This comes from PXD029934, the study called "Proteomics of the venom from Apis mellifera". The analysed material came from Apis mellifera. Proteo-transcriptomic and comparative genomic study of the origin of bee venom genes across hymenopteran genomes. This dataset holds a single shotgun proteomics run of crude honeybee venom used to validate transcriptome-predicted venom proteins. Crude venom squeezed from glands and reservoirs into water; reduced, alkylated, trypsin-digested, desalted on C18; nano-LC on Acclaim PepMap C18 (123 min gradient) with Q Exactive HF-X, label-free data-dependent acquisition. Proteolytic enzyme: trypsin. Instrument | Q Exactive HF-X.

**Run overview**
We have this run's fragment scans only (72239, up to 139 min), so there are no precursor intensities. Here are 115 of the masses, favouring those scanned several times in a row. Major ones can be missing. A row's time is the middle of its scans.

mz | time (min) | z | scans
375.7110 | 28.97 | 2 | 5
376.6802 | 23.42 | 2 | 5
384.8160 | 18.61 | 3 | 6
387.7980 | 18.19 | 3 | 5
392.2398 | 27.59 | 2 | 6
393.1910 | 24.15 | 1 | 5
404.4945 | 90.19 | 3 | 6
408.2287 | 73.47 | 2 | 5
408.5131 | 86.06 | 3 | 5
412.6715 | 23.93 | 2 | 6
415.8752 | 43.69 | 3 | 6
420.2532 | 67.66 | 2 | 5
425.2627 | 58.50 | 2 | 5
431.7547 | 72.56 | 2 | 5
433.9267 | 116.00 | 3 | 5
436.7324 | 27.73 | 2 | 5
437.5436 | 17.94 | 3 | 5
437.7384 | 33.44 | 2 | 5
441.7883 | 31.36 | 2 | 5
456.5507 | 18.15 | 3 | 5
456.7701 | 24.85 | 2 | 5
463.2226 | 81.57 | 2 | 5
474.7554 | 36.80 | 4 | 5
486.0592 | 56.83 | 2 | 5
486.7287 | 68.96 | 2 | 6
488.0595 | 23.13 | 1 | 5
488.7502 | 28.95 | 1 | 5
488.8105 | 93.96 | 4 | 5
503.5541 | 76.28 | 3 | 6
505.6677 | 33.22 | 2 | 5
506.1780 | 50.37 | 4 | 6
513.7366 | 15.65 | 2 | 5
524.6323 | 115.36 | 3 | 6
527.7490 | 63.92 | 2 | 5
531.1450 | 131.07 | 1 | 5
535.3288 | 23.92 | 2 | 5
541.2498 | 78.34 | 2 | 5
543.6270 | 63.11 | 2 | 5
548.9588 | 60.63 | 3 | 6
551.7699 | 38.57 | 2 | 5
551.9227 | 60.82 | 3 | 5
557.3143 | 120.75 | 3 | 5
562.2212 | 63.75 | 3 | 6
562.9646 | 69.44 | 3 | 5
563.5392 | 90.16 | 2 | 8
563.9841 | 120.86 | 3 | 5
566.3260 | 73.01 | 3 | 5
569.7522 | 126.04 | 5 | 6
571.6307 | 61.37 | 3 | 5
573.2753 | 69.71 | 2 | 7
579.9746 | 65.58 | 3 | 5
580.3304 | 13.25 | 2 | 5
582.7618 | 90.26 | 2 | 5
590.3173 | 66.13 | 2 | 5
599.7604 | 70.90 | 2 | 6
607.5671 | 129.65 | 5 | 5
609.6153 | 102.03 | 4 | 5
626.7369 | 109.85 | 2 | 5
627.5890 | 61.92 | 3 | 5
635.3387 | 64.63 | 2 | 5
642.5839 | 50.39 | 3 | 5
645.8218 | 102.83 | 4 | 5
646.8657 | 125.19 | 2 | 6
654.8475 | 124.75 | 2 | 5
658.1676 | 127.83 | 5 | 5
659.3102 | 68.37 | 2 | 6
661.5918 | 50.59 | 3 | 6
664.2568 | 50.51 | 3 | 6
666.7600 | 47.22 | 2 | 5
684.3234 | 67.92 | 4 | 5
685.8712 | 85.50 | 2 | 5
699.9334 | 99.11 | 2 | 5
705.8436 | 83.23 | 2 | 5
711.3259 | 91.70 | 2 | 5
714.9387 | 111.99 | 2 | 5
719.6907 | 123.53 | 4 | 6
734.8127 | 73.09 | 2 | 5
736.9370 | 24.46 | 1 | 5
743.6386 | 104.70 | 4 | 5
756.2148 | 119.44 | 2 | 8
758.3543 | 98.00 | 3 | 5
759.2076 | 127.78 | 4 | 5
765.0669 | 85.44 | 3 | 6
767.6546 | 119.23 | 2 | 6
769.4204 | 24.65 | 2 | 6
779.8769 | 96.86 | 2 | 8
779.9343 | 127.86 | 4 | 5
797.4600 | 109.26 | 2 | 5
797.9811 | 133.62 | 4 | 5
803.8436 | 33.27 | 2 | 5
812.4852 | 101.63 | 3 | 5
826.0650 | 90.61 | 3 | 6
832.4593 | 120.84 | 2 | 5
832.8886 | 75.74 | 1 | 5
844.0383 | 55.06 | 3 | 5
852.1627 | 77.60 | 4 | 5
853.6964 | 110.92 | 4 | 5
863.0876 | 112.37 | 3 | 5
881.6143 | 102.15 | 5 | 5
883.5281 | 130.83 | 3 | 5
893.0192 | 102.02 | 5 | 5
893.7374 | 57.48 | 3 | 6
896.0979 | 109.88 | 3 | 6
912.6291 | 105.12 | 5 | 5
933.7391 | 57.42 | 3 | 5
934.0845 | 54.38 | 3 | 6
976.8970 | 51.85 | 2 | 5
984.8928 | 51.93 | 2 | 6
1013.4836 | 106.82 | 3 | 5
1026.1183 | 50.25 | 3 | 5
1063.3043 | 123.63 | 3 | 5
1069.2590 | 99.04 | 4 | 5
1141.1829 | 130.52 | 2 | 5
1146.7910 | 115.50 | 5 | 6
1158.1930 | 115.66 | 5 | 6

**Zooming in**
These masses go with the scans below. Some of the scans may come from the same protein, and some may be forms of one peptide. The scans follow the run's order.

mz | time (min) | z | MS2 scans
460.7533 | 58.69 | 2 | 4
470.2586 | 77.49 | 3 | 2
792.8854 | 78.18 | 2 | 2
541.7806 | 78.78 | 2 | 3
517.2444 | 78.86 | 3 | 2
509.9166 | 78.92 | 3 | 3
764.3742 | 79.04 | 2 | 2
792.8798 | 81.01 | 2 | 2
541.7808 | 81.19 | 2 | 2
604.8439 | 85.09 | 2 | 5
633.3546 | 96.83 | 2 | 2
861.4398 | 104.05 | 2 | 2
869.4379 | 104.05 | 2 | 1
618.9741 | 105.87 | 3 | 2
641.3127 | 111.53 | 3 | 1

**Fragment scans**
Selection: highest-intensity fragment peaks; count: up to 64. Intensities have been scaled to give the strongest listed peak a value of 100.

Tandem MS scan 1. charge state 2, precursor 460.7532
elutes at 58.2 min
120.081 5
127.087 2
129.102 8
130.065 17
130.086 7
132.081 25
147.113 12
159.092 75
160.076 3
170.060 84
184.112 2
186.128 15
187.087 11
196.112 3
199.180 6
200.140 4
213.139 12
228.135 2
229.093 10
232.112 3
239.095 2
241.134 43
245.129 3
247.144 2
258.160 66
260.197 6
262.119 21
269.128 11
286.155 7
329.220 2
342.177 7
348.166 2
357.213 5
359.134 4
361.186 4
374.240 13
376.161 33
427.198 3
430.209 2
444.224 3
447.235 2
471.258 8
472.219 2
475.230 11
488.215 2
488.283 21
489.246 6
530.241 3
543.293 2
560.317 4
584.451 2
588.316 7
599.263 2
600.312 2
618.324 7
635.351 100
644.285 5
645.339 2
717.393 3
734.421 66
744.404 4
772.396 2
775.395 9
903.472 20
Putative IDs:
1) WVFNNIK (confidence 99%)
Source protein: Venom carboxylesterase-6 (B2D0J5)
Peak annotations:
120.081 5 (F immonium)
127.087 2 (n/a)
129.102 8 (y1-H2O)
130.065 17 (n/a)
130.086 7 (y1-NH3)
132.081 25 (n/a)
147.113 12 (y1)
159.092 75 (W immonium)
160.076 3 (n/a)
170.060 84 (n/a)
184.112 2 (n/a)
186.128 15 (n/a)
187.087 11 (n/a)
196.112 3 (n/a)
199.180 6 (n/a)
200.140 4 (int NI-CO)
213.139 12 (n/a)
228.135 2 (int NI)
229.093 10 (int NN)
232.112 3 (n/a)
239.095 2 (n/a)
241.134 43 (n/a)
245.129 3 (n/a)
247.144 2 (int VF)
258.160 66 (a2)
260.197 6 (y2)
262.119 21 (int FN)
269.128 11 (n/a)
286.155 7 (b2)
329.220 2 (n/a)
342.177 7 (int NNI)
348.166 2 (n/a)
357.213 5 (y3-NH3)
359.134 4 (n/a)
361.186 4 (int VFN)
374.240 13 (y3)
376.161 33 (int FNN)
427.198 3 (n/a)
430.209 2 (n/a)
444.224 3 (n/a)
447.235 2 (n/a)
471.258 8 (y4-NH3)
472.219 2 (n/a)
475.230 11 (int VFNN)
488.215 2 (n/a)
488.283 21 (y4)
489.246 6 (int FNNI)
530.241 3 (b4-NH3)
543.293 2 (n/a)
560.317 4 (n/a)
584.451 2 (n/a)
588.316 7 (n/a)
599.263 2 (n/a)
600.312 2 (n/a)
618.324 7 (y5-NH3)
635.351 100 (y5)
644.285 5 (b5-NH3)
645.339 2 (n/a)
717.393 3 (y6-NH3)
734.421 66 (y6)
744.404 4 (n/a)
772.396 2 (n/a)
775.395 9 (n/a)
903.472 20 (n/a)

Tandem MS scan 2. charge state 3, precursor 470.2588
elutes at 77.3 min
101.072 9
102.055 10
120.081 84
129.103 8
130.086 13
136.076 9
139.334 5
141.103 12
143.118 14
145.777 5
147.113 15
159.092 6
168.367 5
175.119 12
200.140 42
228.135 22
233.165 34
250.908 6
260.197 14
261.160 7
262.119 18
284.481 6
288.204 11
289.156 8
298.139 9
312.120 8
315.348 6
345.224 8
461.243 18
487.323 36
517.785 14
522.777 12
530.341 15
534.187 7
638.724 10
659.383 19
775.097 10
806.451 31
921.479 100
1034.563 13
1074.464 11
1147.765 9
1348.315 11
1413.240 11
Putative IDs:
1) LFNIDFEK[+57.0215]AVR (confidence 75%)
Source protein: Venom carboxylesterase-6 (B2D0J5), if the peptide is right
Peak annotations:
101.072 9 (n/a)
102.055 10 (E immonium)
120.081 84 (F immonium)
129.103 8 (n/a)
130.086 13 (n/a)
136.076 9 (n/a)
139.334 5 (n/a)
141.103 12 (n/a)
143.118 14 (n/a)
145.777 5 (n/a)
147.113 15 (n/a)
159.092 6 (n/a)
168.367 5 (n/a)
175.119 12 (y1)
200.140 42 (int NI-CO)
228.135 22 (int NI)
233.165 34 (a2)
250.908 6 (n/a)
260.197 14 (n/a)
261.160 7 (b2)
262.119 18 (int FN)
284.481 6 (n/a)
288.204 11 (n/a)
289.156 8 (n/a)
298.139 9 (n/a)
312.120 8 (n/a)
315.348 6 (n/a)
345.224 8 (y3)
461.243 18 (y7^2+)
487.323 36 (n/a)
517.785 14 (y8^2+)
522.777 12 (n/a)
530.341 15 (y4)
534.187 7 (n/a)
638.724 10 (n/a)
659.383 19 (y5)
775.097 10 (n/a)
806.451 31 (y6)
921.479 100 (y7)
1034.563 13 (y8)
1074.464 11 (n/a)
1147.765 9 (n/a)
1348.315 11 (n/a)
1413.240 11 (n/a)

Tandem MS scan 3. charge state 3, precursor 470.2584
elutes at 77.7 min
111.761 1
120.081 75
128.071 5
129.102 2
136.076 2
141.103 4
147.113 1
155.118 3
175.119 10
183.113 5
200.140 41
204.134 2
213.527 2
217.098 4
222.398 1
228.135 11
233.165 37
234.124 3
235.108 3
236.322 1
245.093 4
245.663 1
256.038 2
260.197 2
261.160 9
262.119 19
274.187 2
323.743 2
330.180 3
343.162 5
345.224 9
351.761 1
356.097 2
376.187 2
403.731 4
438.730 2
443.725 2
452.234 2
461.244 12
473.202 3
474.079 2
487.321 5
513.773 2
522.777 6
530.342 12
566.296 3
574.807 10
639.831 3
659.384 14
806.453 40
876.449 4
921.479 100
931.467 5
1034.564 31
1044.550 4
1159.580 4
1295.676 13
Putative IDs:
1) LFNIDFEK[+57.0215]AVR (confidence 90%)
Source protein: Venom carboxylesterase-6 (B2D0J5)
Peak annotations:
111.761 1 (n/a)
120.081 75 (F immonium)
128.071 5 (n/a)
129.102 2 (n/a)
136.076 2 (n/a)
141.103 4 (n/a)
147.113 1 (n/a)
155.118 3 (n/a)
175.119 10 (y1)
183.113 5 (n/a)
200.140 41 (int NI-CO)
204.134 2 (n/a)
213.527 2 (n/a)
217.098 4 (n/a)
222.398 1 (n/a)
228.135 11 (int NI)
233.165 37 (a2)
234.124 3 (int FN-CO)
235.108 3 (n/a)
236.322 1 (n/a)
245.093 4 (n/a)
245.663 1 (n/a)
256.038 2 (n/a)
260.197 2 (n/a)
261.160 9 (b2)
262.119 19 (int FN)
274.187 2 (y2)
323.743 2 (n/a)
330.180 3 (n/a)
343.162 5 (int NID)
345.224 9 (y3)
351.761 1 (n/a)
356.097 2 (n/a)
376.187 2 (int IDF)
403.731 4 (y6^2+)
438.730 2 (n/a)
443.725 2 (n/a)
452.234 2 (y7-H2O^2+)
461.244 12 (y7^2+)
473.202 3 (n/a)
474.079 2 (n/a)
487.321 5 (n/a)
513.773 2 (n/a)
522.777 6 (n/a)
530.342 12 (y4)
566.296 3 (y9-NH3^2+)
574.807 10 (y9^2+)
639.831 3 (y10-NH3^2+)
659.384 14 (y5)
806.453 40 (y6)
876.449 4 (n/a)
921.479 100 (y7)
931.467 5 (n/a)
1034.564 31 (y8)
1044.550 4 (n/a)
1159.580 4 (n/a)
1295.676 13 (y10)

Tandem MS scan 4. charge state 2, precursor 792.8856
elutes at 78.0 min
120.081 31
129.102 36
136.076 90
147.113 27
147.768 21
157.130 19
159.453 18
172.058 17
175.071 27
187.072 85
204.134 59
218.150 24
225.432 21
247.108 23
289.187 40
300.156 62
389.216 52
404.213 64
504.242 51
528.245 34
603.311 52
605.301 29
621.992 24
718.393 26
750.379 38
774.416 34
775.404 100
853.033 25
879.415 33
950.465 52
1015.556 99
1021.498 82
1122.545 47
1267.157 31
Putative IDs:
1) EGLYTAAEFVD[+57.0215]NAK (confidence 35%)
Source protein: Venom carboxylesterase-6 (B2D0J5), if the peptide is right
Peak annotations:
120.081 31 (F immonium)
129.102 36 (y1-H2O)
136.076 90 (Y immonium)
147.113 27 (y1)
147.768 21 (n/a)
157.130 19 (n/a)
159.453 18 (n/a)
172.058 17 (n/a)
175.071 27 (n/a)
187.072 85 (b2)
204.134 59 (n/a)
218.150 24 (y2)
225.432 21 (n/a)
247.108 23 (n/a)
289.187 40 (n/a)
300.156 62 (b3)
389.216 52 (n/a)
404.213 64 (n/a)
504.242 51 (y4)
528.245 34 (n/a)
603.311 52 (y5)
605.301 29 (n/a)
621.992 24 (n/a)
718.393 26 (n/a)
750.379 38 (y6)
774.416 34 (n/a)
775.404 100 (n/a)
853.033 25 (n/a)
879.415 33 (y7)
950.465 52 (y8)
1015.556 99 (n/a)
1021.498 82 (y9)
1122.545 47 (y10)
1267.157 31 (n/a)

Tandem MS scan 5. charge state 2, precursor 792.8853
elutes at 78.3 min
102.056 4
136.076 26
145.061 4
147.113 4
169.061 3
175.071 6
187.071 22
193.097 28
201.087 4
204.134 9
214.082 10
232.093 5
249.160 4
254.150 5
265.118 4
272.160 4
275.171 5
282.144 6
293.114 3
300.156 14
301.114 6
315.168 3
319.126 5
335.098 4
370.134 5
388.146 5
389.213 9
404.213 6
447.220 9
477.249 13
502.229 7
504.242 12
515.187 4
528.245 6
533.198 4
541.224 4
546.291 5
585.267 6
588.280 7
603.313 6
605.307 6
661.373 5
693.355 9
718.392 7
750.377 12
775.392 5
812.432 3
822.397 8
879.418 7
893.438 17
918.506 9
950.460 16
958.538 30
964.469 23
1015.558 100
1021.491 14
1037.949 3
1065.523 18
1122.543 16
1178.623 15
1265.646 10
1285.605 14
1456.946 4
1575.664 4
Putative IDs: no confident match

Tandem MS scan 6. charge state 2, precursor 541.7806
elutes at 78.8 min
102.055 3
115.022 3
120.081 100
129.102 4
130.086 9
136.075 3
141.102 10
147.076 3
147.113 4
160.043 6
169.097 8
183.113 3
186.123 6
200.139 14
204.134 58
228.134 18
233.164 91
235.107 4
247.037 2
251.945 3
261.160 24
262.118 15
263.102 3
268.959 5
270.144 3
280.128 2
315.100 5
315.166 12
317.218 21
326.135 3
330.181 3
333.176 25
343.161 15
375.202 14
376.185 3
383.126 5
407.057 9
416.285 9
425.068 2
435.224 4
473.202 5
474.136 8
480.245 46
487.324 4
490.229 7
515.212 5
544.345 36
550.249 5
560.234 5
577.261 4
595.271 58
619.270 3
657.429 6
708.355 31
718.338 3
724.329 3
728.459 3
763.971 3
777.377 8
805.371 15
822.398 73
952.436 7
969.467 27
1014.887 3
Against scan 3, the neutral mass is about 326.21 Da lighter. Shared peaks include scan 3's b2. Moved by the same mass: scan 3's y5 to 333.176 (y2 here), y6 to 480.245 (y3 here), y7 to 595.271 (y4 here), y8 to 708.355 (y5 here), y10 to 969.467 (y7 here).
Putative IDs:
1) LFNIDFE[+57.0215]K (confidence 70%)
Source protein: Venom carboxylesterase-6 (B2D0J5), if the peptide is right
Peak annotations:
102.055 3 (n/a)
115.022 3 (n/a)
120.081 100 (F immonium)
129.102 4 (y1-H2O)
130.086 9 (y1-NH3)
136.075 3 (n/a)
141.102 10 (n/a)
147.076 3 (n/a)
147.113 4 (y1)
160.043 6 (n/a)
169.097 8 (n/a)
183.113 3 (n/a)
186.123 6 (n/a)
200.139 14 (int NI-CO)
204.134 58 (n/a)
228.134 18 (int NI)
233.164 91 (a2)
235.107 4 (int DF-CO)
247.037 2 (n/a)
251.945 3 (n/a)
261.160 24 (b2)
262.118 15 (int FN)
263.102 3 (int DF)
268.959 5 (n/a)
270.144 3 (n/a)
280.128 2 (n/a)
315.100 5 (n/a)
315.166 12 (y2-H2O)
317.218 21 (n/a)
326.135 3 (n/a)
330.181 3 (n/a)
333.176 25 (y2)
343.161 15 (int NID)
375.202 14 (b3)
376.185 3 (int IDF)
383.126 5 (n/a)
407.057 9 (n/a)
416.285 9 (n/a)
425.068 2 (n/a)
435.224 4 (n/a)
473.202 5 (n/a)
474.136 8 (n/a)
480.245 46 (y3)
487.324 4 (n/a)
490.229 7 (int FNID)
515.212 5 (n/a)
544.345 36 (n/a)
550.249 5 (n/a)
560.234 5 (n/a)
577.261 4 (y4-H2O)
595.271 58 (y4)
619.270 3 (n/a)
657.429 6 (n/a)
708.355 31 (y5)
718.338 3 (n/a)
724.329 3 (n/a)
728.459 3 (n/a)
763.971 3 (n/a)
777.377 8 (n/a)
805.371 15 (y6-NH3)
822.398 73 (y6)
952.436 7 (y7-NH3)
969.467 27 (y7)
1014.887 3 (n/a)

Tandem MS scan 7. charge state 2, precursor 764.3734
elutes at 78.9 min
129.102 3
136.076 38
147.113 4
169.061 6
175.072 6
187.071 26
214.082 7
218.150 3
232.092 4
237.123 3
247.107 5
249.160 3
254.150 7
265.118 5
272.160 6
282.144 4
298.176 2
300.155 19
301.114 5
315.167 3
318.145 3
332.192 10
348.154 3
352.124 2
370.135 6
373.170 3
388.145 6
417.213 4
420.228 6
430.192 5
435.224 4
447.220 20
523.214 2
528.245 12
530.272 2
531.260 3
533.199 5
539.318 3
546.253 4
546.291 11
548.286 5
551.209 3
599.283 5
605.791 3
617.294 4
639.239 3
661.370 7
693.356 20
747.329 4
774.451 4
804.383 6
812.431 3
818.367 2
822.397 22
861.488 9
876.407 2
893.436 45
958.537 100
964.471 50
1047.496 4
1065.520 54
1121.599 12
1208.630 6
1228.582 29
Putative IDs:
1) EGLYTAAEFVDNAK (confidence 99%)
Source protein: Venom carboxylesterase-6 (B2D0J5)
Peak annotations:
129.102 3 (y1-H2O)
136.076 38 (Y immonium)
147.113 4 (y1)
169.061 6 (b2-H2O)
175.072 6 (n/a)
187.071 26 (b2)
214.082 7 (n/a)
218.150 3 (y2)
232.092 4 (n/a)
237.123 3 (int YT-CO)
247.107 5 (int YT-H2O)
249.160 3 (n/a)
254.150 7 (n/a)
265.118 5 (int YT)
272.160 6 (a3)
282.144 4 (b3-H2O)
298.176 2 (n/a)
300.155 19 (b3)
301.114 5 (int DNA)
315.167 3 (y3-NH3)
318.145 3 (n/a)
332.192 10 (y3)
348.154 3 (int AEF)
352.124 2 (n/a)
370.135 6 (n/a)
373.170 3 (int TAAE)
388.145 6 (n/a)
417.213 4 (n/a)
420.228 6 (n/a)
430.192 5 (y4-NH3)
435.224 4 (int GLYT)
447.220 20 (y4)
523.214 2 (n/a)
528.245 12 (n/a)
530.272 2 (n/a)
531.260 3 (n/a)
533.199 5 (n/a)
539.318 3 (n/a)
546.253 4 (b5-H2O)
546.291 11 (y5)
548.286 5 (n/a)
551.209 3 (n/a)
599.283 5 (n/a)
605.791 3 (y11-H2O^2+)
617.294 4 (b6-H2O)
639.239 3 (n/a)
661.370 7 (n/a)
693.356 20 (y6)
747.329 4 (n/a)
774.451 4 (n/a)
804.383 6 (y7-H2O)
812.431 3 (n/a)
818.367 2 (n/a)
822.397 22 (y7)
861.488 9 (n/a)
876.407 2 (y8-NH3)
893.436 45 (y8)
958.537 100 (n/a)
964.471 50 (y9)
1047.496 4 (n/a)
1065.520 54 (y10)
1121.599 12 (n/a)
1208.630 6 (n/a)
1228.582 29 (y11)

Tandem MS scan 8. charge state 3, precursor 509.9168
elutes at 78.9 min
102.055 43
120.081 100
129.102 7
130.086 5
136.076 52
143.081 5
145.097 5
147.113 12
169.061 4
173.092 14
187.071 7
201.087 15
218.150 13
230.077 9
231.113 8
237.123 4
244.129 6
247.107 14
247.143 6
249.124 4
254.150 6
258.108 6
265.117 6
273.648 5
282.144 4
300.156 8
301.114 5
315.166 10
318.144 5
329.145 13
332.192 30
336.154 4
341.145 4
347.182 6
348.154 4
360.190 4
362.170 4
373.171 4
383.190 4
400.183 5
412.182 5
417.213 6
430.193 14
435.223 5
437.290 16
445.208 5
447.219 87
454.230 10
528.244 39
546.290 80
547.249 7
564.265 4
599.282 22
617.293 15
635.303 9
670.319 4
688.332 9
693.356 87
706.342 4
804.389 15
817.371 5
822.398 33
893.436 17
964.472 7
The same neutral mass as scan 7, at another charge and at about the same time. Shared peaks include scan 7's y2, y3, y4, y5, y6, y7, y8 and y9.
Putative IDs:
1) EGLYTAAEFVDNAK (confidence 99%)
Source protein: Venom carboxylesterase-6 (B2D0J5)
Peak annotations:
102.055 43 (a1)
120.081 100 (F immonium)
129.102 7 (y1-H2O)
130.086 5 (y1-NH3)
136.076 52 (Y immonium)
143.081 5 (int AA)
145.097 5 (int TA-CO)
147.113 12 (y1)
169.061 4 (b2-H2O)
173.092 14 (int TA)
187.071 7 (b2)
201.087 15 (int AE)
218.150 13 (y2)
230.077 9 (int DN)
231.113 8 (n/a)
237.123 4 (int YT-CO)
244.129 6 (int TAA)
247.107 14 (int YT-H2O)
247.143 6 (int FV)
249.124 4 (n/a)
254.150 6 (n/a)
258.108 6 (n/a)
265.117 6 (int YT)
273.648 5 (y5^2+)
282.144 4 (b3-H2O)
300.156 8 (b3)
301.114 5 (int DNA)
315.166 10 (y3-NH3)
318.144 5 (int YTA-H2O)
329.145 13 (int VDN)
332.192 30 (y3)
336.154 4 (int YTA)
341.145 4 (n/a)
347.182 6 (y6^2+)
348.154 4 (int AEF)
360.190 4 (n/a)
362.170 4 (int FVD)
373.171 4 (int TAAE)
383.190 4 (n/a)
400.183 5 (int VDNA)
412.182 5 (n/a)
417.213 6 (n/a)
430.193 14 (y4-NH3)
435.223 5 (int GLYT)
437.290 16 (n/a)
445.208 5 (b4-H2O)
447.219 87 (y4)
454.230 10 (n/a)
528.244 39 (n/a)
546.290 80 (y5)
547.249 7 (n/a)
564.265 4 (b5)
599.282 22 (n/a)
617.293 15 (b6-H2O)
635.303 9 (b6)
670.319 4 (n/a)
688.332 9 (b7-H2O)
693.356 87 (y6)
706.342 4 (b7)
804.389 15 (y7-H2O)
817.371 5 (b8-H2O)
822.398 33 (y7)
893.436 17 (y8)
964.472 7 (y9)

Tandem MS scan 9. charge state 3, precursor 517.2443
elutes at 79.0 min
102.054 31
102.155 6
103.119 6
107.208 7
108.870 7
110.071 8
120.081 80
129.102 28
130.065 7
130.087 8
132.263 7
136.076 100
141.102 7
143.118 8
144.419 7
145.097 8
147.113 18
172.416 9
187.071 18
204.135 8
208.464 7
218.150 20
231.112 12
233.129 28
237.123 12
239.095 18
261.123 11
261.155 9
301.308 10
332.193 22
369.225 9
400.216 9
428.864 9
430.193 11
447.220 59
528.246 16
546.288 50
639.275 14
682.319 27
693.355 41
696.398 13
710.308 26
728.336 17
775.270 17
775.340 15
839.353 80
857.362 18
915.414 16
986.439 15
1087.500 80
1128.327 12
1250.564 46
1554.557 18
Against scan 7, this peptide measures about 21.98 Da heavier. Recurring here: scan 7's b2, y1, y2, y3, y4, y5 and y6. Moved by the same mass: that scan's y8 to 915.414, y10 to 1087.500, y11 to 1250.564.
Putative IDs:
1) EGLYTAAEFVDNAK plus a sodium ion in place of a proton (+21.982 Da), site not determined (confidence 90%)
Source protein: Venom carboxylesterase-6 (B2D0J5)
Peak annotations:
102.054 31 (a1)
102.155 6 (n/a)
103.119 6 (n/a)
107.208 7 (n/a)
108.870 7 (n/a)
110.071 8 (n/a)
120.081 80 (F immonium)
129.102 28 (y1-H2O)
130.065 7 (n/a)
130.087 8 (y1-NH3)
132.263 7 (n/a)
136.076 100 (Y immonium)
141.102 7 (n/a)
143.118 8 (n/a)
144.419 7 (n/a)
145.097 8 (n/a)
147.113 18 (y1)
172.416 9 (n/a)
187.071 18 (b2)
204.135 8 (n/a)
208.464 7 (n/a)
218.150 20 (y2)
231.112 12 (n/a)
233.129 28 (n/a)
237.123 12 (n/a)
239.095 18 (n/a)
261.123 11 (n/a)
261.155 9 (n/a)
301.308 10 (n/a)
332.193 22 (y3)
369.225 9 (n/a)
400.216 9 (n/a)
428.864 9 (n/a)
430.193 11 (y4-NH3)
447.220 59 (y4)
528.246 16 (n/a)
546.288 50 (y5)
639.275 14 (n/a)
682.319 27 (n/a)
693.355 41 (y6)
696.398 13 (n/a)
710.308 26 (n/a)
728.336 17 (n/a)
775.270 17 (n/a)
775.340 15 (n/a)
839.353 80 (b8-H2O)
857.362 18 (b8)
915.414 16 (y8)
986.439 15 (n/a)
1087.500 80 (y10)
1128.327 12 (n/a)
1250.564 46 (y11)
1554.557 18 (n/a)

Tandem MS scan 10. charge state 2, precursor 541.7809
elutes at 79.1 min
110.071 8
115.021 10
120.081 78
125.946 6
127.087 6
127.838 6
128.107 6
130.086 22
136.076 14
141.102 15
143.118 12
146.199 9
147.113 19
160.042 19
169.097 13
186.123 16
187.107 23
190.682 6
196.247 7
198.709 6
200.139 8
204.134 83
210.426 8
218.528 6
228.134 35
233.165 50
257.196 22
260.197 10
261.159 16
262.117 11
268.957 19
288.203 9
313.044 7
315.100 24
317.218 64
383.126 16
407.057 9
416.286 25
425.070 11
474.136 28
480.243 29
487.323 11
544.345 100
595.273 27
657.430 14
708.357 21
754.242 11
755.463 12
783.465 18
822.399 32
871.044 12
Compared with scan 3, the neutral mass is about 326.21 Da lighter. Recurring here: scan 3's b2. Shifted by that mass: scan 3's y4 to 204.134 (y1 here), y6 to 480.243 (y3 here), y7 to 595.273 (y4 here), y8 to 708.357 (y5 here).
Putative IDs:
1) LFNIDFEK[+57.0215] (confidence 65%)
2) LFNIDFE[+57.0215]K (confidence 10%)
The doubt is over which residue is modified.
Source protein: Venom carboxylesterase-6 (B2D0J5), if the peptide is right
Peak annotations, assuming the first:
110.071 8 (n/a)
115.021 10 (n/a)
120.081 78 (F immonium)
125.946 6 (n/a)
127.087 6 (n/a)
127.838 6 (n/a)
128.107 6 (n/a)
130.086 22 (n/a)
136.076 14 (n/a)
141.102 15 (n/a)
143.118 12 (n/a)
146.199 9 (n/a)
147.113 19 (n/a)
160.042 19 (n/a)
169.097 13 (n/a)
186.123 16 (y1-H2O)
187.107 23 (y1-NH3)
190.682 6 (n/a)
196.247 7 (n/a)
198.709 6 (n/a)
200.139 8 (n/a)
204.134 83 (y1)
210.426 8 (n/a)
218.528 6 (n/a)
228.134 35 (n/a)
233.165 50 (a2)
257.196 22 (n/a)
260.197 10 (n/a)
261.159 16 (b2)
262.117 11 (n/a)
268.957 19 (n/a)
288.203 9 (n/a)
313.044 7 (n/a)
315.100 24 (n/a)
317.218 64 (n/a)
383.126 16 (n/a)
407.057 9 (n/a)
416.286 25 (n/a)
425.070 11 (n/a)
474.136 28 (n/a)
480.243 29 (y3)
487.323 11 (n/a)
544.345 100 (n/a)
595.273 27 (y4)
657.430 14 (n/a)
708.357 21 (y5)
754.242 11 (n/a)
755.463 12 (n/a)
783.465 18 (n/a)
822.399 32 (y6)
871.044 12 (n/a)

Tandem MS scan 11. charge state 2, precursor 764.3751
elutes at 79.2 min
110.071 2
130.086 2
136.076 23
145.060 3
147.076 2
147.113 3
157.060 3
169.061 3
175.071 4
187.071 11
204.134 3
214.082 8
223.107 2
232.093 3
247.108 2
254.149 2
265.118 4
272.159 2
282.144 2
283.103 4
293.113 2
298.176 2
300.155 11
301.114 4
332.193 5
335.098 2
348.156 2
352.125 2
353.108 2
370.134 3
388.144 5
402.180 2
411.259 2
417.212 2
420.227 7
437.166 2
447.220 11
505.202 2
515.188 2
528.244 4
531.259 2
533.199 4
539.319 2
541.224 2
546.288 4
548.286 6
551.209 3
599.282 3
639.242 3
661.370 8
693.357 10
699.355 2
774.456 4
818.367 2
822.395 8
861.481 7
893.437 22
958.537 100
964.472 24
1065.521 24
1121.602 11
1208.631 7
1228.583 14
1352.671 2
Same precursor as scan 7 and at about the same time. Recurring here: scan 7's y4, y5, y6, y7, y8, y9, y10 and y11.
Putative IDs:
1) EGLYTAAEFVDNAK (confidence 90%)
Source protein: Venom carboxylesterase-6 (B2D0J5)
Peak annotations:
110.071 2 (n/a)
130.086 2 (y1-NH3)
136.076 23 (Y immonium)
145.060 3 (n/a)
147.076 2 (n/a)
147.113 3 (y1)
157.060 3 (n/a)
169.061 3 (b2-H2O)
175.071 4 (n/a)
187.071 11 (b2)
204.134 3 (n/a)
214.082 8 (n/a)
223.107 2 (n/a)
232.093 3 (n/a)
247.108 2 (int YT-H2O)
254.149 2 (n/a)
265.118 4 (int YT)
272.159 2 (a3)
282.144 2 (b3-H2O)
283.103 4 (n/a)
293.113 2 (n/a)
298.176 2 (n/a)
300.155 11 (b3)
301.114 4 (int DNA)
332.193 5 (y3)
335.098 2 (n/a)
348.156 2 (int AEF)
352.125 2 (n/a)
353.108 2 (n/a)
370.134 3 (n/a)
388.144 5 (n/a)
402.180 2 (n/a)
411.259 2 (n/a)
417.212 2 (n/a)
420.227 7 (n/a)
437.166 2 (n/a)
447.220 11 (y4)
505.202 2 (n/a)
515.188 2 (n/a)
528.244 4 (n/a)
531.259 2 (n/a)
533.199 4 (n/a)
539.319 2 (n/a)
541.224 2 (n/a)
546.288 4 (y5)
548.286 6 (n/a)
551.209 3 (n/a)
599.282 3 (n/a)
639.242 3 (n/a)
661.370 8 (n/a)
693.357 10 (y6)
699.355 2 (n/a)
774.456 4 (n/a)
818.367 2 (n/a)
822.395 8 (y7)
861.481 7 (n/a)
893.437 22 (y8)
958.537 100 (n/a)
964.472 24 (y9)
1065.521 24 (y10)
1121.602 11 (n/a)
1208.631 7 (n/a)
1228.583 14 (y11)
1352.671 2 (n/a)

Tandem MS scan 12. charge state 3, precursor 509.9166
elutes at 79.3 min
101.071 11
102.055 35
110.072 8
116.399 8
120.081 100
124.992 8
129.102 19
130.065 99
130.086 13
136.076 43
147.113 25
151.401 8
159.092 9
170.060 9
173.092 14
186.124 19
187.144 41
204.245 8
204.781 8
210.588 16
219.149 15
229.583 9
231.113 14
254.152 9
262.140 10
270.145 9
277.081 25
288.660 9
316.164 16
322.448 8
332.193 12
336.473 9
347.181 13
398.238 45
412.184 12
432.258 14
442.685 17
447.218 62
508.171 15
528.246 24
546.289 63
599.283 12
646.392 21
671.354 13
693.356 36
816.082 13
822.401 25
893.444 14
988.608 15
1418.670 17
The same precursor as scan 8 and at about the same time. Shared peaks include scan 8's y1, y3, y4, y5, y6, y6^2+, y7 and y8.
Putative IDs:
1) EGLYTAAEFVDNAK (confidence 99%)
Source protein: Venom carboxylesterase-6 (B2D0J5)
Peak annotations:
101.071 11 (n/a)
102.055 35 (a1)
110.072 8 (n/a)
116.399 8 (n/a)
120.081 100 (F immonium)
124.992 8 (n/a)
129.102 19 (y1-H2O)
130.065 99 (n/a)
130.086 13 (y1-NH3)
136.076 43 (Y immonium)
147.113 25 (y1)
151.401 8 (n/a)
159.092 9 (n/a)
170.060 9 (n/a)
173.092 14 (int TA)
186.124 19 (n/a)
187.144 41 (n/a)
204.245 8 (n/a)
204.781 8 (n/a)
210.588 16 (n/a)
219.149 15 (n/a)
229.583 9 (n/a)
231.113 14 (n/a)
254.152 9 (n/a)
262.140 10 (n/a)
270.145 9 (n/a)
277.081 25 (n/a)
288.660 9 (n/a)
316.164 16 (n/a)
322.448 8 (n/a)
332.193 12 (y3)
336.473 9 (n/a)
347.181 13 (y6^2+)
398.238 45 (n/a)
412.184 12 (n/a)
432.258 14 (n/a)
442.685 17 (n/a)
447.218 62 (y4)
508.171 15 (n/a)
528.246 24 (n/a)
546.289 63 (y5)
599.283 12 (n/a)
646.392 21 (n/a)
671.354 13 (n/a)
693.356 36 (y6)
816.082 13 (n/a)
822.401 25 (y7)
893.444 14 (y8)
988.608 15 (n/a)
1418.670 17 (n/a)

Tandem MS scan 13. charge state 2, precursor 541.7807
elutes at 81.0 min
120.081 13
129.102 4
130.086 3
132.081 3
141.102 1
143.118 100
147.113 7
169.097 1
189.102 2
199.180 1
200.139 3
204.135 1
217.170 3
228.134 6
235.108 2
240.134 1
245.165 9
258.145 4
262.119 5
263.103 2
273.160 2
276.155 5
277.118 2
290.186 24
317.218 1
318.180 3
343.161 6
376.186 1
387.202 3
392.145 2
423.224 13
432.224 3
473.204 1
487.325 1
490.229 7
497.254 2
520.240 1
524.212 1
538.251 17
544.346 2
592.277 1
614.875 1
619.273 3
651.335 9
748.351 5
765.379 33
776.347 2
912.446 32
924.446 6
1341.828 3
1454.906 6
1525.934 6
Putative IDs:
1) [+57.0215]-LFNIDFEK (confidence 85%)
Source protein: Venom carboxylesterase-6 (B2D0J5)
Peak annotations:
120.081 13 (F immonium)
129.102 4 (y1-H2O)
130.086 3 (y1-NH3)
132.081 3 (n/a)
141.102 1 (n/a)
143.118 100 (a1)
147.113 7 (y1)
169.097 1 (n/a)
189.102 2 (n/a)
199.180 1 (n/a)
200.139 3 (int NI-CO)
204.135 1 (n/a)
217.170 3 (n/a)
228.134 6 (int NI)
235.108 2 (int DF-CO)
240.134 1 (n/a)
245.165 9 (n/a)
258.145 4 (y2-H2O)
262.119 5 (int FN)
263.103 2 (int DF)
273.160 2 (n/a)
276.155 5 (y2)
277.118 2 (int FE)
290.186 24 (a2)
317.218 1 (n/a)
318.180 3 (b2)
343.161 6 (int NID)
376.186 1 (int IDF)
387.202 3 (n/a)
392.145 2 (int DFE)
423.224 13 (y3)
432.224 3 (b3)
473.204 1 (n/a)
487.325 1 (n/a)
490.229 7 (int FNID)
497.254 2 (n/a)
520.240 1 (y4-H2O)
524.212 1 (n/a)
538.251 17 (y4)
544.346 2 (n/a)
592.277 1 (n/a)
614.875 1 (n/a)
619.273 3 (n/a)
651.335 9 (y5)
748.351 5 (y6-NH3)
765.379 33 (y6)
776.347 2 (n/a)
912.446 32 (y7)
924.446 6 (n/a)
1341.828 3 (n/a)
1454.906 6 (n/a)
1525.934 6 (n/a)

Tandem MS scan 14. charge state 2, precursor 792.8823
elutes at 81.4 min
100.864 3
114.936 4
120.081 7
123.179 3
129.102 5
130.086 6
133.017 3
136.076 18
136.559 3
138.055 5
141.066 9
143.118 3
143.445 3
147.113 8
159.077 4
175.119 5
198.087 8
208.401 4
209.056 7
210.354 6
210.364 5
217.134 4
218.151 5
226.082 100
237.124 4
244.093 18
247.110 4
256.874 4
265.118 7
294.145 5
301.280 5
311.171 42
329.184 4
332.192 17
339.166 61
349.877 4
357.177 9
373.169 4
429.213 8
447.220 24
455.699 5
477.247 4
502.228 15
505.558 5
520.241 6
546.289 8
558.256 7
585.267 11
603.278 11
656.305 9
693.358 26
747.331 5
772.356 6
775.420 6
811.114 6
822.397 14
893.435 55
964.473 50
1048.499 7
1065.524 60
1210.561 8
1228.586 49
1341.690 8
Compared with scan 11, this peptide measures about 57.01 Da heavier. Recurring here: that scan's y4, y5, y6, y7, y8, y9, y10 and y11. Moved by the same mass: scan 11's b2 to 244.093, b3 to 357.177.
Putative IDs:
1) E[+57.0215]GLYTAAEFVDNAK (confidence 65%)
Source protein: Venom carboxylesterase-6 (B2D0J5), if the peptide is right
Peak annotations:
100.864 3 (n/a)
114.936 4 (n/a)
120.081 7 (F immonium)
123.179 3 (n/a)
129.102 5 (y1-H2O)
130.086 6 (y1-NH3)
133.017 3 (n/a)
136.076 18 (Y immonium)
136.559 3 (n/a)
138.055 5 (n/a)
141.066 9 (n/a)
143.118 3 (n/a)
143.445 3 (n/a)
147.113 8 (y1)
159.077 4 (a1)
175.119 5 (n/a)
198.087 8 (n/a)
208.401 4 (n/a)
209.056 7 (n/a)
210.354 6 (n/a)
210.364 5 (n/a)
217.134 4 (n/a)
218.151 5 (y2)
226.082 100 (b2-H2O)
237.124 4 (int YT-CO)
244.093 18 (b2)
247.110 4 (int YT-H2O)
256.874 4 (n/a)
265.118 7 (int YT)
294.145 5 (n/a)
301.280 5 (n/a)
311.171 42 (n/a)
329.184 4 (a3)
332.192 17 (y3)
339.166 61 (b3-H2O)
349.877 4 (n/a)
357.177 9 (b3)
373.169 4 (int TAAE)
429.213 8 (y4-H2O)
447.220 24 (y4)
455.699 5 (n/a)
477.247 4 (n/a)
502.228 15 (b4-H2O)
505.558 5 (n/a)
520.241 6 (b4)
546.289 8 (y5)
558.256 7 (n/a)
585.267 11 (n/a)
603.278 11 (b5-H2O)
656.305 9 (n/a)
693.358 26 (y6)
747.331 5 (n/a)
772.356 6 (n/a)
775.420 6 (n/a)
811.114 6 (n/a)
822.397 14 (y7)
893.435 55 (y8)
964.473 50 (y9)
1048.499 7 (y10-NH3)
1065.524 60 (y10)
1210.561 8 (n/a)
1228.586 49 (y11)
1341.690 8 (n/a)

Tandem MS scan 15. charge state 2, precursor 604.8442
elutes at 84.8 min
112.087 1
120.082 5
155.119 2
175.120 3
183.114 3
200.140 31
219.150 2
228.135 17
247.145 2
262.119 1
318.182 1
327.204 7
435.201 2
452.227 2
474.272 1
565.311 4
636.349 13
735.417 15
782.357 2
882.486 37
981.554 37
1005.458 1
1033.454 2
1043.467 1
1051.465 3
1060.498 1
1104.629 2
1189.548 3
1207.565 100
Putative IDs:
1) NIVFVAINYR (confidence 99%)
Source protein: Venom carboxylesterase-6 (B2D0J5)
Peak annotations:
112.087 1 (R-NH3 immonium)
120.082 5 (F immonium)
155.119 2 (n/a)
175.120 3 (y1)
183.114 3 (n/a)
200.140 31 (a2)
219.150 2 (int VF-CO)
228.135 17 (b2)
247.145 2 (int VF)
262.119 1 (n/a)
318.182 1 (int FVA)
327.204 7 (b3)
435.201 2 (y3-NH3)
452.227 2 (y3)
474.272 1 (b4)
565.311 4 (y4)
636.349 13 (y5)
735.417 15 (y6)
782.357 2 (n/a)
882.486 37 (y7)
981.554 37 (y8)
1005.458 1 (n/a)
1033.454 2 (n/a)
1043.467 1 (n/a)
1051.465 3 (n/a)
1060.498 1 (n/a)
1104.629 2 (n/a)
1189.548 3 (n/a)
1207.565 100 (n/a)

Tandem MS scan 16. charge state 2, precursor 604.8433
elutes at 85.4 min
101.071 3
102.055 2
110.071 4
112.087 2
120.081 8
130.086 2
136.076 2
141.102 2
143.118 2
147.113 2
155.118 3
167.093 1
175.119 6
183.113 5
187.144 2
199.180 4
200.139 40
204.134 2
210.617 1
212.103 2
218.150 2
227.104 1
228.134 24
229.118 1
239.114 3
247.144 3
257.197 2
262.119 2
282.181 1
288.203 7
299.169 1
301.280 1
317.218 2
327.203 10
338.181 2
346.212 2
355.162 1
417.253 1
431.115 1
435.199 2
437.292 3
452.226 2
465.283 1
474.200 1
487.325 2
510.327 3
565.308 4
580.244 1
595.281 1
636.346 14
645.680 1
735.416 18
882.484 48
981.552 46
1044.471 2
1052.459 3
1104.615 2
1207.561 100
Same precursor as scan 15. Shared peaks include that scan's b3, y1, y3, y4, y5, y6, y7 and y8.
Putative IDs:
1) NIVFVAINYR (confidence 99%)
Source protein: Venom carboxylesterase-6 (B2D0J5)
Peak annotations:
101.071 3 (n/a)
102.055 2 (n/a)
110.071 4 (n/a)
112.087 2 (R-NH3 immonium)
120.081 8 (F immonium)
130.086 2 (n/a)
136.076 2 (Y immonium)
141.102 2 (n/a)
143.118 2 (n/a)
147.113 2 (n/a)
155.118 3 (n/a)
167.093 1 (n/a)
175.119 6 (y1)
183.113 5 (n/a)
187.144 2 (n/a)
199.180 4 (n/a)
200.139 40 (a2)
204.134 2 (n/a)
210.617 1 (n/a)
212.103 2 (n/a)
218.150 2 (n/a)
227.104 1 (n/a)
228.134 24 (b2)
229.118 1 (n/a)
239.114 3 (n/a)
247.144 3 (int VF)
257.197 2 (n/a)
262.119 2 (n/a)
282.181 1 (n/a)
288.203 7 (n/a)
299.169 1 (int AIN)
301.280 1 (n/a)
317.218 2 (n/a)
327.203 10 (b3)
338.181 2 (y2)
346.212 2 (int VFV)
355.162 1 (n/a)
417.253 1 (n/a)
431.115 1 (n/a)
435.199 2 (y3-NH3)
437.292 3 (n/a)
452.226 2 (y3)
465.283 1 (n/a)
474.200 1 (n/a)
487.325 2 (n/a)
510.327 3 (n/a)
565.308 4 (y4)
580.244 1 (n/a)
595.281 1 (n/a)
636.346 14 (y5)
645.680 1 (n/a)
735.416 18 (y6)
882.484 48 (y7)
981.552 46 (y8)
1044.471 2 (n/a)
1052.459 3 (n/a)
1104.615 2 (n/a)
1207.561 100 (n/a)

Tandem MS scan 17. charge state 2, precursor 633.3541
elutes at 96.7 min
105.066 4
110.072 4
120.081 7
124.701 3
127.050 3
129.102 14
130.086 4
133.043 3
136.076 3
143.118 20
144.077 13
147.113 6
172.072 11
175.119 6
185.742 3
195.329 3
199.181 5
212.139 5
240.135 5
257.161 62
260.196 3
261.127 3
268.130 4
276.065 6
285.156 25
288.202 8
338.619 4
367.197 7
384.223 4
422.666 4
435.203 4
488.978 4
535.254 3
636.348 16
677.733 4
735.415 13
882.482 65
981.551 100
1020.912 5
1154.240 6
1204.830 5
Relative to scan 15, this peptide measures about 57.02 Da heavier. The peaks in common include that scan's y1, y5, y6, y7 and y8. Shifted by that mass: scan 15's b2 to 285.156, b3 to 384.223.
Putative IDs:
1) [+57.0215]-NIVFVAINYR (confidence 80%)
Source protein: Venom carboxylesterase-6 (B2D0J5), if the peptide is right
Peak annotations:
105.066 4 (n/a)
110.072 4 (n/a)
120.081 7 (F immonium)
124.701 3 (n/a)
127.050 3 (n/a)
129.102 14 (n/a)
130.086 4 (n/a)
133.043 3 (n/a)
136.076 3 (Y immonium)
143.118 20 (n/a)
144.077 13 (a1)
147.113 6 (n/a)
172.072 11 (b1)
175.119 6 (y1)
185.742 3 (n/a)
195.329 3 (n/a)
199.181 5 (n/a)
212.139 5 (n/a)
240.135 5 (n/a)
257.161 62 (a2)
260.196 3 (n/a)
261.127 3 (n/a)
268.130 4 (b2-NH3)
276.065 6 (n/a)
285.156 25 (b2)
288.202 8 (n/a)
338.619 4 (n/a)
367.197 7 (b3-NH3)
384.223 4 (b3)
422.666 4 (n/a)
435.203 4 (y3-NH3)
488.978 4 (n/a)
535.254 3 (n/a)
636.348 16 (y5)
677.733 4 (n/a)
735.415 13 (y6)
882.482 65 (y7)
981.551 100 (y8)
1020.912 5 (n/a)
1154.240 6 (n/a)
1204.830 5 (n/a)

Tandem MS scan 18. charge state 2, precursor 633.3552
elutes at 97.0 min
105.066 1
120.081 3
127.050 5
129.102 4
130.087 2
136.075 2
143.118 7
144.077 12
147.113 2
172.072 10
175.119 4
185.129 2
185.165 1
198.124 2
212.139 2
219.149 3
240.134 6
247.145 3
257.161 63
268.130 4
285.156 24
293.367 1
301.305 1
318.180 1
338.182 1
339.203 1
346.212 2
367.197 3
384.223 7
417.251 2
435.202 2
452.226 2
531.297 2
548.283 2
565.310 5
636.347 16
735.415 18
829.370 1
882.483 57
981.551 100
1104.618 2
Against scan 15, the neutral mass is about 57.02 Da heavier. Recurring here: scan 15's y1, y3, y4, y5, y6, y7 and y8. Shifted by that mass: that scan's b2 to 285.156, b3 to 384.223, b4 to 531.297.
Putative IDs:
1) [+57.0215]-NIVFVAINYR (confidence 85%)
Source protein: Venom carboxylesterase-6 (B2D0J5)
Peak annotations:
105.066 1 (n/a)
120.081 3 (F immonium)
127.050 5 (n/a)
129.102 4 (n/a)
130.087 2 (n/a)
136.075 2 (Y immonium)
143.118 7 (n/a)
144.077 12 (a1)
147.113 2 (n/a)
172.072 10 (b1)
175.119 4 (y1)
185.129 2 (int AI)
185.165 1 (n/a)
198.124 2 (n/a)
212.139 2 (n/a)
219.149 3 (int VF-CO)
240.134 6 (n/a)
247.145 3 (int VF)
257.161 63 (a2)
268.130 4 (b2-NH3)
285.156 24 (b2)
293.367 1 (n/a)
301.305 1 (n/a)
318.180 1 (int FVA)
338.182 1 (y2)
339.203 1 (n/a)
346.212 2 (int VFV)
367.197 3 (b3-NH3)
384.223 7 (b3)
417.251 2 (int VFVA)
435.202 2 (y3-NH3)
452.226 2 (y3)
531.297 2 (b4)
548.283 2 (y4-NH3)
565.310 5 (y4)
636.347 16 (y5)
735.415 18 (y6)
829.370 1 (n/a)
882.483 57 (y7)
981.551 100 (y8)
1104.618 2 (n/a)

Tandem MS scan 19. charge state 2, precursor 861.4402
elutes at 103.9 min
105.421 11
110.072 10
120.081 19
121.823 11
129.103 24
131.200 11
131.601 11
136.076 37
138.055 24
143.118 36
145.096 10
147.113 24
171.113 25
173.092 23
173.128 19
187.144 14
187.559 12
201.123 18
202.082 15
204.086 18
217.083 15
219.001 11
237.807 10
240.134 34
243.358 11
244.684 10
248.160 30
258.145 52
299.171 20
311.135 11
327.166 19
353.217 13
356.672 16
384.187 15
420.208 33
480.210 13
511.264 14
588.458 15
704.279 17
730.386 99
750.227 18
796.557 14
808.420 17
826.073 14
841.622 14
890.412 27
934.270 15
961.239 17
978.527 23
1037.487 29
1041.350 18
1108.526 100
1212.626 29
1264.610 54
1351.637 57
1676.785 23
Putative IDs:
1) GISISGVAFC[+57.0215]PWAQTK (confidence 99%)
Source protein: Venom carboxylesterase-6 (B2D0J5)
Peak annotations:
105.421 11 (n/a)
110.072 10 (n/a)
120.081 19 (F immonium)
121.823 11 (n/a)
129.103 24 (y1-H2O)
131.200 11 (n/a)
131.601 11 (n/a)
136.076 37 (n/a)
138.055 24 (n/a)
143.118 36 (a2)
145.096 10 (n/a)
147.113 24 (y1)
171.113 25 (b2)
173.092 23 (n/a)
173.128 19 (int IS-CO)
187.144 14 (n/a)
187.559 12 (n/a)
201.123 18 (int IS)
202.082 15 (n/a)
204.086 18 (n/a)
217.083 15 (n/a)
219.001 11 (n/a)
237.807 10 (n/a)
240.134 34 (b3-H2O)
243.358 11 (n/a)
244.684 10 (n/a)
248.160 30 (y2)
258.145 52 (b3)
299.171 20 (n/a)
311.135 11 (n/a)
327.166 19 (n/a)
353.217 13 (b4-H2O)
356.672 16 (n/a)
384.187 15 (n/a)
420.208 33 (n/a)
480.210 13 (n/a)
511.264 14 (n/a)
588.458 15 (n/a)
704.279 17 (n/a)
730.386 99 (y6)
750.227 18 (n/a)
796.557 14 (n/a)
808.420 17 (n/a)
826.073 14 (n/a)
841.622 14 (n/a)
890.412 27 (y7)
934.270 15 (n/a)
961.239 17 (n/a)
978.527 23 (n/a)
1037.487 29 (y8)
1041.350 18 (n/a)
1108.526 100 (y9)
1212.626 29 (n/a)
1264.610 54 (y11)
1351.637 57 (y12)
1676.785 23 (n/a)

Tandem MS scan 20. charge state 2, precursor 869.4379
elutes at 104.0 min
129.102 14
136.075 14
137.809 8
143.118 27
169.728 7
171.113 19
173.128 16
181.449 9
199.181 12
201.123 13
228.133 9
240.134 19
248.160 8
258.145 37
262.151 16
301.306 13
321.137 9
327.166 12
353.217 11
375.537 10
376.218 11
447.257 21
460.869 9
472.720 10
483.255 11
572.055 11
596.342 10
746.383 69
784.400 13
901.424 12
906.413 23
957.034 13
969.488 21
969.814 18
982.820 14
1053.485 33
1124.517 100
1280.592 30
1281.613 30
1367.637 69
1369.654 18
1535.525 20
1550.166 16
Against scan 19, this peptide measures about 16.00 Da heavier. Recurring here: that scan's b2, b3 and y2. Moved by the same mass: that scan's y6 to 746.383, y7 to 906.413, y8 to 1053.485, y9 to 1124.517, y12 to 1367.637.
Putative IDs:
1) GISISGVAFC[+57.0215]PW[+15.9949]AQTK (confidence 60%)
2) GISISGVAFC[+57.0215]P[+15.9949]WAQTK (confidence 15%)
The doubt is over which residue is modified.
Source protein: Venom carboxylesterase-6 (B2D0J5), if the peptide is right
Peak annotations, assuming the first:
129.102 14 (y1-H2O)
136.075 14 (n/a)
137.809 8 (n/a)
143.118 27 (a2)
169.728 7 (n/a)
171.113 19 (b2)
173.128 16 (int IS-CO)
181.449 9 (n/a)
199.181 12 (n/a)
201.123 13 (int IS)
228.133 9 (int GVA)
240.134 19 (b3-H2O)
248.160 8 (y2)
258.145 37 (b3)
262.151 16 (n/a)
301.306 13 (n/a)
321.137 9 (n/a)
327.166 12 (n/a)
353.217 11 (b4-H2O)
375.537 10 (n/a)
376.218 11 (y3)
447.257 21 (y4)
460.869 9 (n/a)
472.720 10 (n/a)
483.255 11 (n/a)
572.055 11 (n/a)
596.342 10 (b7-H2O)
746.383 69 (y6)
784.400 13 (n/a)
901.424 12 (n/a)
906.413 23 (y7)
957.034 13 (n/a)
969.488 21 (n/a)
969.814 18 (n/a)
982.820 14 (n/a)
1053.485 33 (y8)
1124.517 100 (y9)
1280.592 30 (n/a)
1281.613 30 (n/a)
1367.637 69 (y12)
1369.654 18 (n/a)
1535.525 20 (n/a)
1550.166 16 (n/a)

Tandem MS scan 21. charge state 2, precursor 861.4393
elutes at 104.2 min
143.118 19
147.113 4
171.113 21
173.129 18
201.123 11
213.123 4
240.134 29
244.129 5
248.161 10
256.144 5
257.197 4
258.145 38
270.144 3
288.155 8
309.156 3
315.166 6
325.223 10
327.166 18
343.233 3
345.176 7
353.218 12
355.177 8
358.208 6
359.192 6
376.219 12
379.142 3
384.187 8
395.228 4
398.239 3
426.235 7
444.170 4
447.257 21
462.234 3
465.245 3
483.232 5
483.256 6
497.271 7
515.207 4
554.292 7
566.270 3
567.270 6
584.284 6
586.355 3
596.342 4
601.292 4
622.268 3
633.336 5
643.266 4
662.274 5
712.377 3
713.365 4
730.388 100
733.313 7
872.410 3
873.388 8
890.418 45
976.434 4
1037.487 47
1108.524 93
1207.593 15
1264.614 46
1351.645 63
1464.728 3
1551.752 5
Same precursor as scan 19 and at about the same time. Recurring here: that scan's y1, y2, y6, y7, y8, y9, y11 and y12.
Putative IDs:
1) GISISGVAFC[+57.0215]PWAQTK (confidence 99%)
Source protein: Venom carboxylesterase-6 (B2D0J5)
Peak annotations:
143.118 19 (a2)
147.113 4 (y1)
171.113 21 (b2)
173.129 18 (int IS-CO)
201.123 11 (int IS)
213.123 4 (n/a)
240.134 29 (b3-H2O)
244.129 5 (int SGV)
248.161 10 (y2)
256.144 5 (n/a)
257.197 4 (n/a)
258.145 38 (b3)
270.144 3 (int SIS-H2O)
288.155 8 (int SIS)
309.156 3 (n/a)
315.166 6 (int SGVA)
325.223 10 (n/a)
327.166 18 (n/a)
343.233 3 (n/a)
345.176 7 (int SISG)
353.218 12 (b4-H2O)
355.177 8 (int PWA)
358.208 6 (y3-H2O)
359.192 6 (y3-NH3)
376.219 12 (y3)
379.142 3 (int AFC[+57.0215])
384.187 8 (n/a)
395.228 4 (n/a)
398.239 3 (n/a)
426.235 7 (n/a)
444.170 4 (int C[+57.0215]PW)
447.257 21 (y4)
462.234 3 (n/a)
465.245 3 (n/a)
483.232 5 (int PWAQ)
483.256 6 (n/a)
497.271 7 (b6-H2O)
515.207 4 (int C[+57.0215]PWA)
554.292 7 (n/a)
566.270 3 (n/a)
567.270 6 (n/a)
584.284 6 (int PWAQT)
586.355 3 (n/a)
596.342 4 (b7-H2O)
601.292 4 (n/a)
622.268 3 (n/a)
633.336 5 (y5)
643.266 4 (n/a)
662.274 5 (n/a)
712.377 3 (y6-H2O)
713.365 4 (y6-NH3)
730.388 100 (y6)
733.313 7 (n/a)
872.410 3 (y7-H2O)
873.388 8 (y7-NH3)
890.418 45 (y7)
976.434 4 (n/a)
1037.487 47 (y8)
1108.524 93 (y9)
1207.593 15 (y10)
1264.614 46 (y11)
1351.645 63 (y12)
1464.728 3 (y13)
1551.752 5 (y14)

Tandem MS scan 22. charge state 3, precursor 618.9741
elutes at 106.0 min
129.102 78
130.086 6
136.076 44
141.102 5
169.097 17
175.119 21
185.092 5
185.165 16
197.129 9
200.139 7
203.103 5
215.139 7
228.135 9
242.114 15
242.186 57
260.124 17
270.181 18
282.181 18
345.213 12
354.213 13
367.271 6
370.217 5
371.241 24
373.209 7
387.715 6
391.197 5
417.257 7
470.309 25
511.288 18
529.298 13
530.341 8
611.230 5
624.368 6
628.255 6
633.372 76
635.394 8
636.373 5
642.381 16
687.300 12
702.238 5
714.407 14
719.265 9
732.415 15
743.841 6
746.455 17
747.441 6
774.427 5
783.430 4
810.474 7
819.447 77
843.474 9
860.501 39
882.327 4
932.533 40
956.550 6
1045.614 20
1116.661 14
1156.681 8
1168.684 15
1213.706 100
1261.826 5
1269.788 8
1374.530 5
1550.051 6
Putative IDs:
1) GSE[+57.0215]DC[+57.0215]LYINIYVPVR (confidence 25%)
2) GSED[+57.0215]C[+57.0215]LYINIYVPVR (confidence 20%)
3) [+57.0215]-GSEDC[+57.0215]LYINIYVPVR (confidence 20%)
The doubt is over which residue is modified.
Source protein: Venom carboxylesterase-6 (B2D0J5), if the peptide is right
Peak annotations, assuming the first:
129.102 78 (n/a)
130.086 6 (n/a)
136.076 44 (Y immonium)
141.102 5 (n/a)
169.097 17 (n/a)
175.119 21 (y1)
185.092 5 (n/a)
185.165 16 (n/a)
197.129 9 (n/a)
200.139 7 (n/a)
203.103 5 (n/a)
215.139 7 (n/a)
228.135 9 (n/a)
242.114 15 (n/a)
242.186 57 (n/a)
260.124 17 (n/a)
270.181 18 (n/a)
282.181 18 (n/a)
345.213 12 (n/a)
354.213 13 (y3-NH3)
367.271 6 (n/a)
370.217 5 (n/a)
371.241 24 (y3)
373.209 7 (n/a)
387.715 6 (n/a)
391.197 5 (int YIN)
417.257 7 (n/a)
470.309 25 (y4)
511.288 18 (n/a)
529.298 13 (n/a)
530.341 8 (n/a)
611.230 5 (n/a)
624.368 6 (n/a)
628.255 6 (n/a)
633.372 76 (y5)
635.394 8 (n/a)
636.373 5 (n/a)
642.381 16 (n/a)
687.300 12 (n/a)
702.238 5 (n/a)
714.407 14 (n/a)
719.265 9 (b6)
732.415 15 (n/a)
743.841 6 (n/a)
746.455 17 (y6)
747.441 6 (n/a)
774.427 5 (n/a)
783.430 4 (n/a)
810.474 7 (n/a)
819.447 77 (n/a)
843.474 9 (y7-NH3)
860.501 39 (y7)
882.327 4 (b7)
932.533 40 (n/a)
956.550 6 (y8-NH3)
1045.614 20 (n/a)
1116.661 14 (n/a)
1156.681 8 (n/a)
1168.684 15 (n/a)
1213.706 100 (n/a)
1261.826 5 (n/a)
1269.788 8 (n/a)
1374.530 5 (n/a)
1550.051 6 (n/a)

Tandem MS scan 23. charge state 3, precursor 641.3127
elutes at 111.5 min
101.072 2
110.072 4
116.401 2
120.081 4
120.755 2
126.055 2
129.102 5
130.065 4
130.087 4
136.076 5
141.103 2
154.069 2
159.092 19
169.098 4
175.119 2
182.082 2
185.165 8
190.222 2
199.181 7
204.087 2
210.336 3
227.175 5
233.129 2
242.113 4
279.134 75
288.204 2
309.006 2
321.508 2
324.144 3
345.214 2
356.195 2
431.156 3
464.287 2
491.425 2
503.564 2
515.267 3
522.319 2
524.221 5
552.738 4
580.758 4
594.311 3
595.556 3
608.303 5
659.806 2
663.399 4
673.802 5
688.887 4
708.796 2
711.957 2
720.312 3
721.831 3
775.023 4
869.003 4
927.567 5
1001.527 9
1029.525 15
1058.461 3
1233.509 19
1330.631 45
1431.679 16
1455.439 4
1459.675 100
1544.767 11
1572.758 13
Putative IDs:
1) LLWHLNDHWDEIAPY (confidence 99%)
Source protein: Venom carboxylesterase-6 (B2D0J5)
Peak annotations:
101.072 2 (n/a)
110.072 4 (H immonium)
116.401 2 (n/a)
120.081 4 (n/a)
120.755 2 (n/a)
126.055 2 (n/a)
129.102 5 (n/a)
130.065 4 (n/a)
130.087 4 (n/a)
136.076 5 (Y immonium)
141.103 2 (int AP-CO)
154.069 2 (n/a)
159.092 19 (W immonium)
169.098 4 (int AP)
175.119 2 (n/a)
182.082 2 (y1)
185.165 8 (n/a)
190.222 2 (n/a)
199.181 7 (a2)
204.087 2 (n/a)
210.336 3 (n/a)
227.175 5 (b2)
233.129 2 (n/a)
242.113 4 (n/a)
279.134 75 (y2)
288.204 2 (n/a)
309.006 2 (n/a)
321.508 2 (n/a)
324.144 3 (int WH)
345.214 2 (n/a)
356.195 2 (n/a)
431.156 3 (int WDE)
464.287 2 (n/a)
491.425 2 (n/a)
503.564 2 (n/a)
515.267 3 (b8^2+)
522.319 2 (n/a)
524.221 5 (n/a)
552.738 4 (n/a)
580.758 4 (n/a)
594.311 3 (n/a)
595.556 3 (n/a)
608.303 5 (b9^2+)
659.806 2 (n/a)
663.399 4 (b5)
673.802 5 (n/a)
688.887 4 (n/a)
708.796 2 (n/a)
711.957 2 (n/a)
720.312 3 (n/a)
721.831 3 (b11-NH3^2+)
775.023 4 (n/a)
869.003 4 (n/a)
927.567 5 (n/a)
1001.527 9 (a8)
1029.525 15 (b8)
1058.461 3 (n/a)
1233.509 19 (n/a)
1330.631 45 (b10)
1431.679 16 (a11)
1455.439 4 (n/a)
1459.675 100 (b11)
1544.767 11 (a12)
1572.758 13 (b12)

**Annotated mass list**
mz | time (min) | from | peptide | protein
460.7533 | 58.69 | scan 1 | WVFNNIK | Venom carboxylesterase-6 (B2D0J5)
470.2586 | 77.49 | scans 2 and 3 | LFNIDFEK[+57.0215]AVR | Venom carboxylesterase-6 (B2D0J5)
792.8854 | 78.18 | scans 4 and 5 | EGLYTAAEFVD[+57.0215]NAK (only a guess) | Venom carboxylesterase-6 (B2D0J5), if the peptide is right
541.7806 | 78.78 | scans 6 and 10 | LFNIDFE[+57.0215]K (uncertain) | Venom carboxylesterase-6 (B2D0J5), if the peptide is right
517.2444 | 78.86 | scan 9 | EGLYTAAEFVDNAK and a sodium ion in place of a proton (+21.982 Da), position not fixed by the fragments | Venom carboxylesterase-6 (B2D0J5)
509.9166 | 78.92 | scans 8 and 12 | EGLYTAAEFVDNAK | Venom carboxylesterase-6 (B2D0J5)
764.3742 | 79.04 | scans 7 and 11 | EGLYTAAEFVDNAK | Venom carboxylesterase-6 (B2D0J5)
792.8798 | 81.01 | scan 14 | E[+57.0215]GLYTAAEFVDNAK (uncertain) | Venom carboxylesterase-6 (B2D0J5), if the peptide is right
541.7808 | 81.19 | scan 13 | [+57.0215]-LFNIDFEK | Venom carboxylesterase-6 (B2D0J5)
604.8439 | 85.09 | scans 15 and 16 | NIVFVAINYR | Venom carboxylesterase-6 (B2D0J5)
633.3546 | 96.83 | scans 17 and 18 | [+57.0215]-NIVFVAINYR | Venom carboxylesterase-6 (B2D0J5)
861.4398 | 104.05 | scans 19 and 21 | GISISGVAFC[+57.0215]PWAQTK | Venom carboxylesterase-6 (B2D0J5)
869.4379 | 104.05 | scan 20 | GISISGVAFC[+57.0215]PW[+15.9949]AQTK (uncertain) | Venom carboxylesterase-6 (B2D0J5), if the peptide is right
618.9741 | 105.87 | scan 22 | GSE[+57.0215]DC[+57.0215]LYINIYVPVR (only a guess) | Venom carboxylesterase-6 (B2D0J5), if the peptide is right
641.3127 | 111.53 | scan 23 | LLWHLNDHWDEIAPY | Venom carboxylesterase-6 (B2D0J5)

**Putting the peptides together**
- Scans 1, 3, 7, 8, 9, 11, 12, 13, 15, 16, 18, 19, 21 and 23: 7 peptides of Venom carboxylesterase-6 (B2D0J5). These scans cover residues 153-162, 191-197, 234-249, 341-369 and 415-425 of its 557 residues. Scans 2, 4, 6, 10, 14, 17, 20 and 22 may belong here too.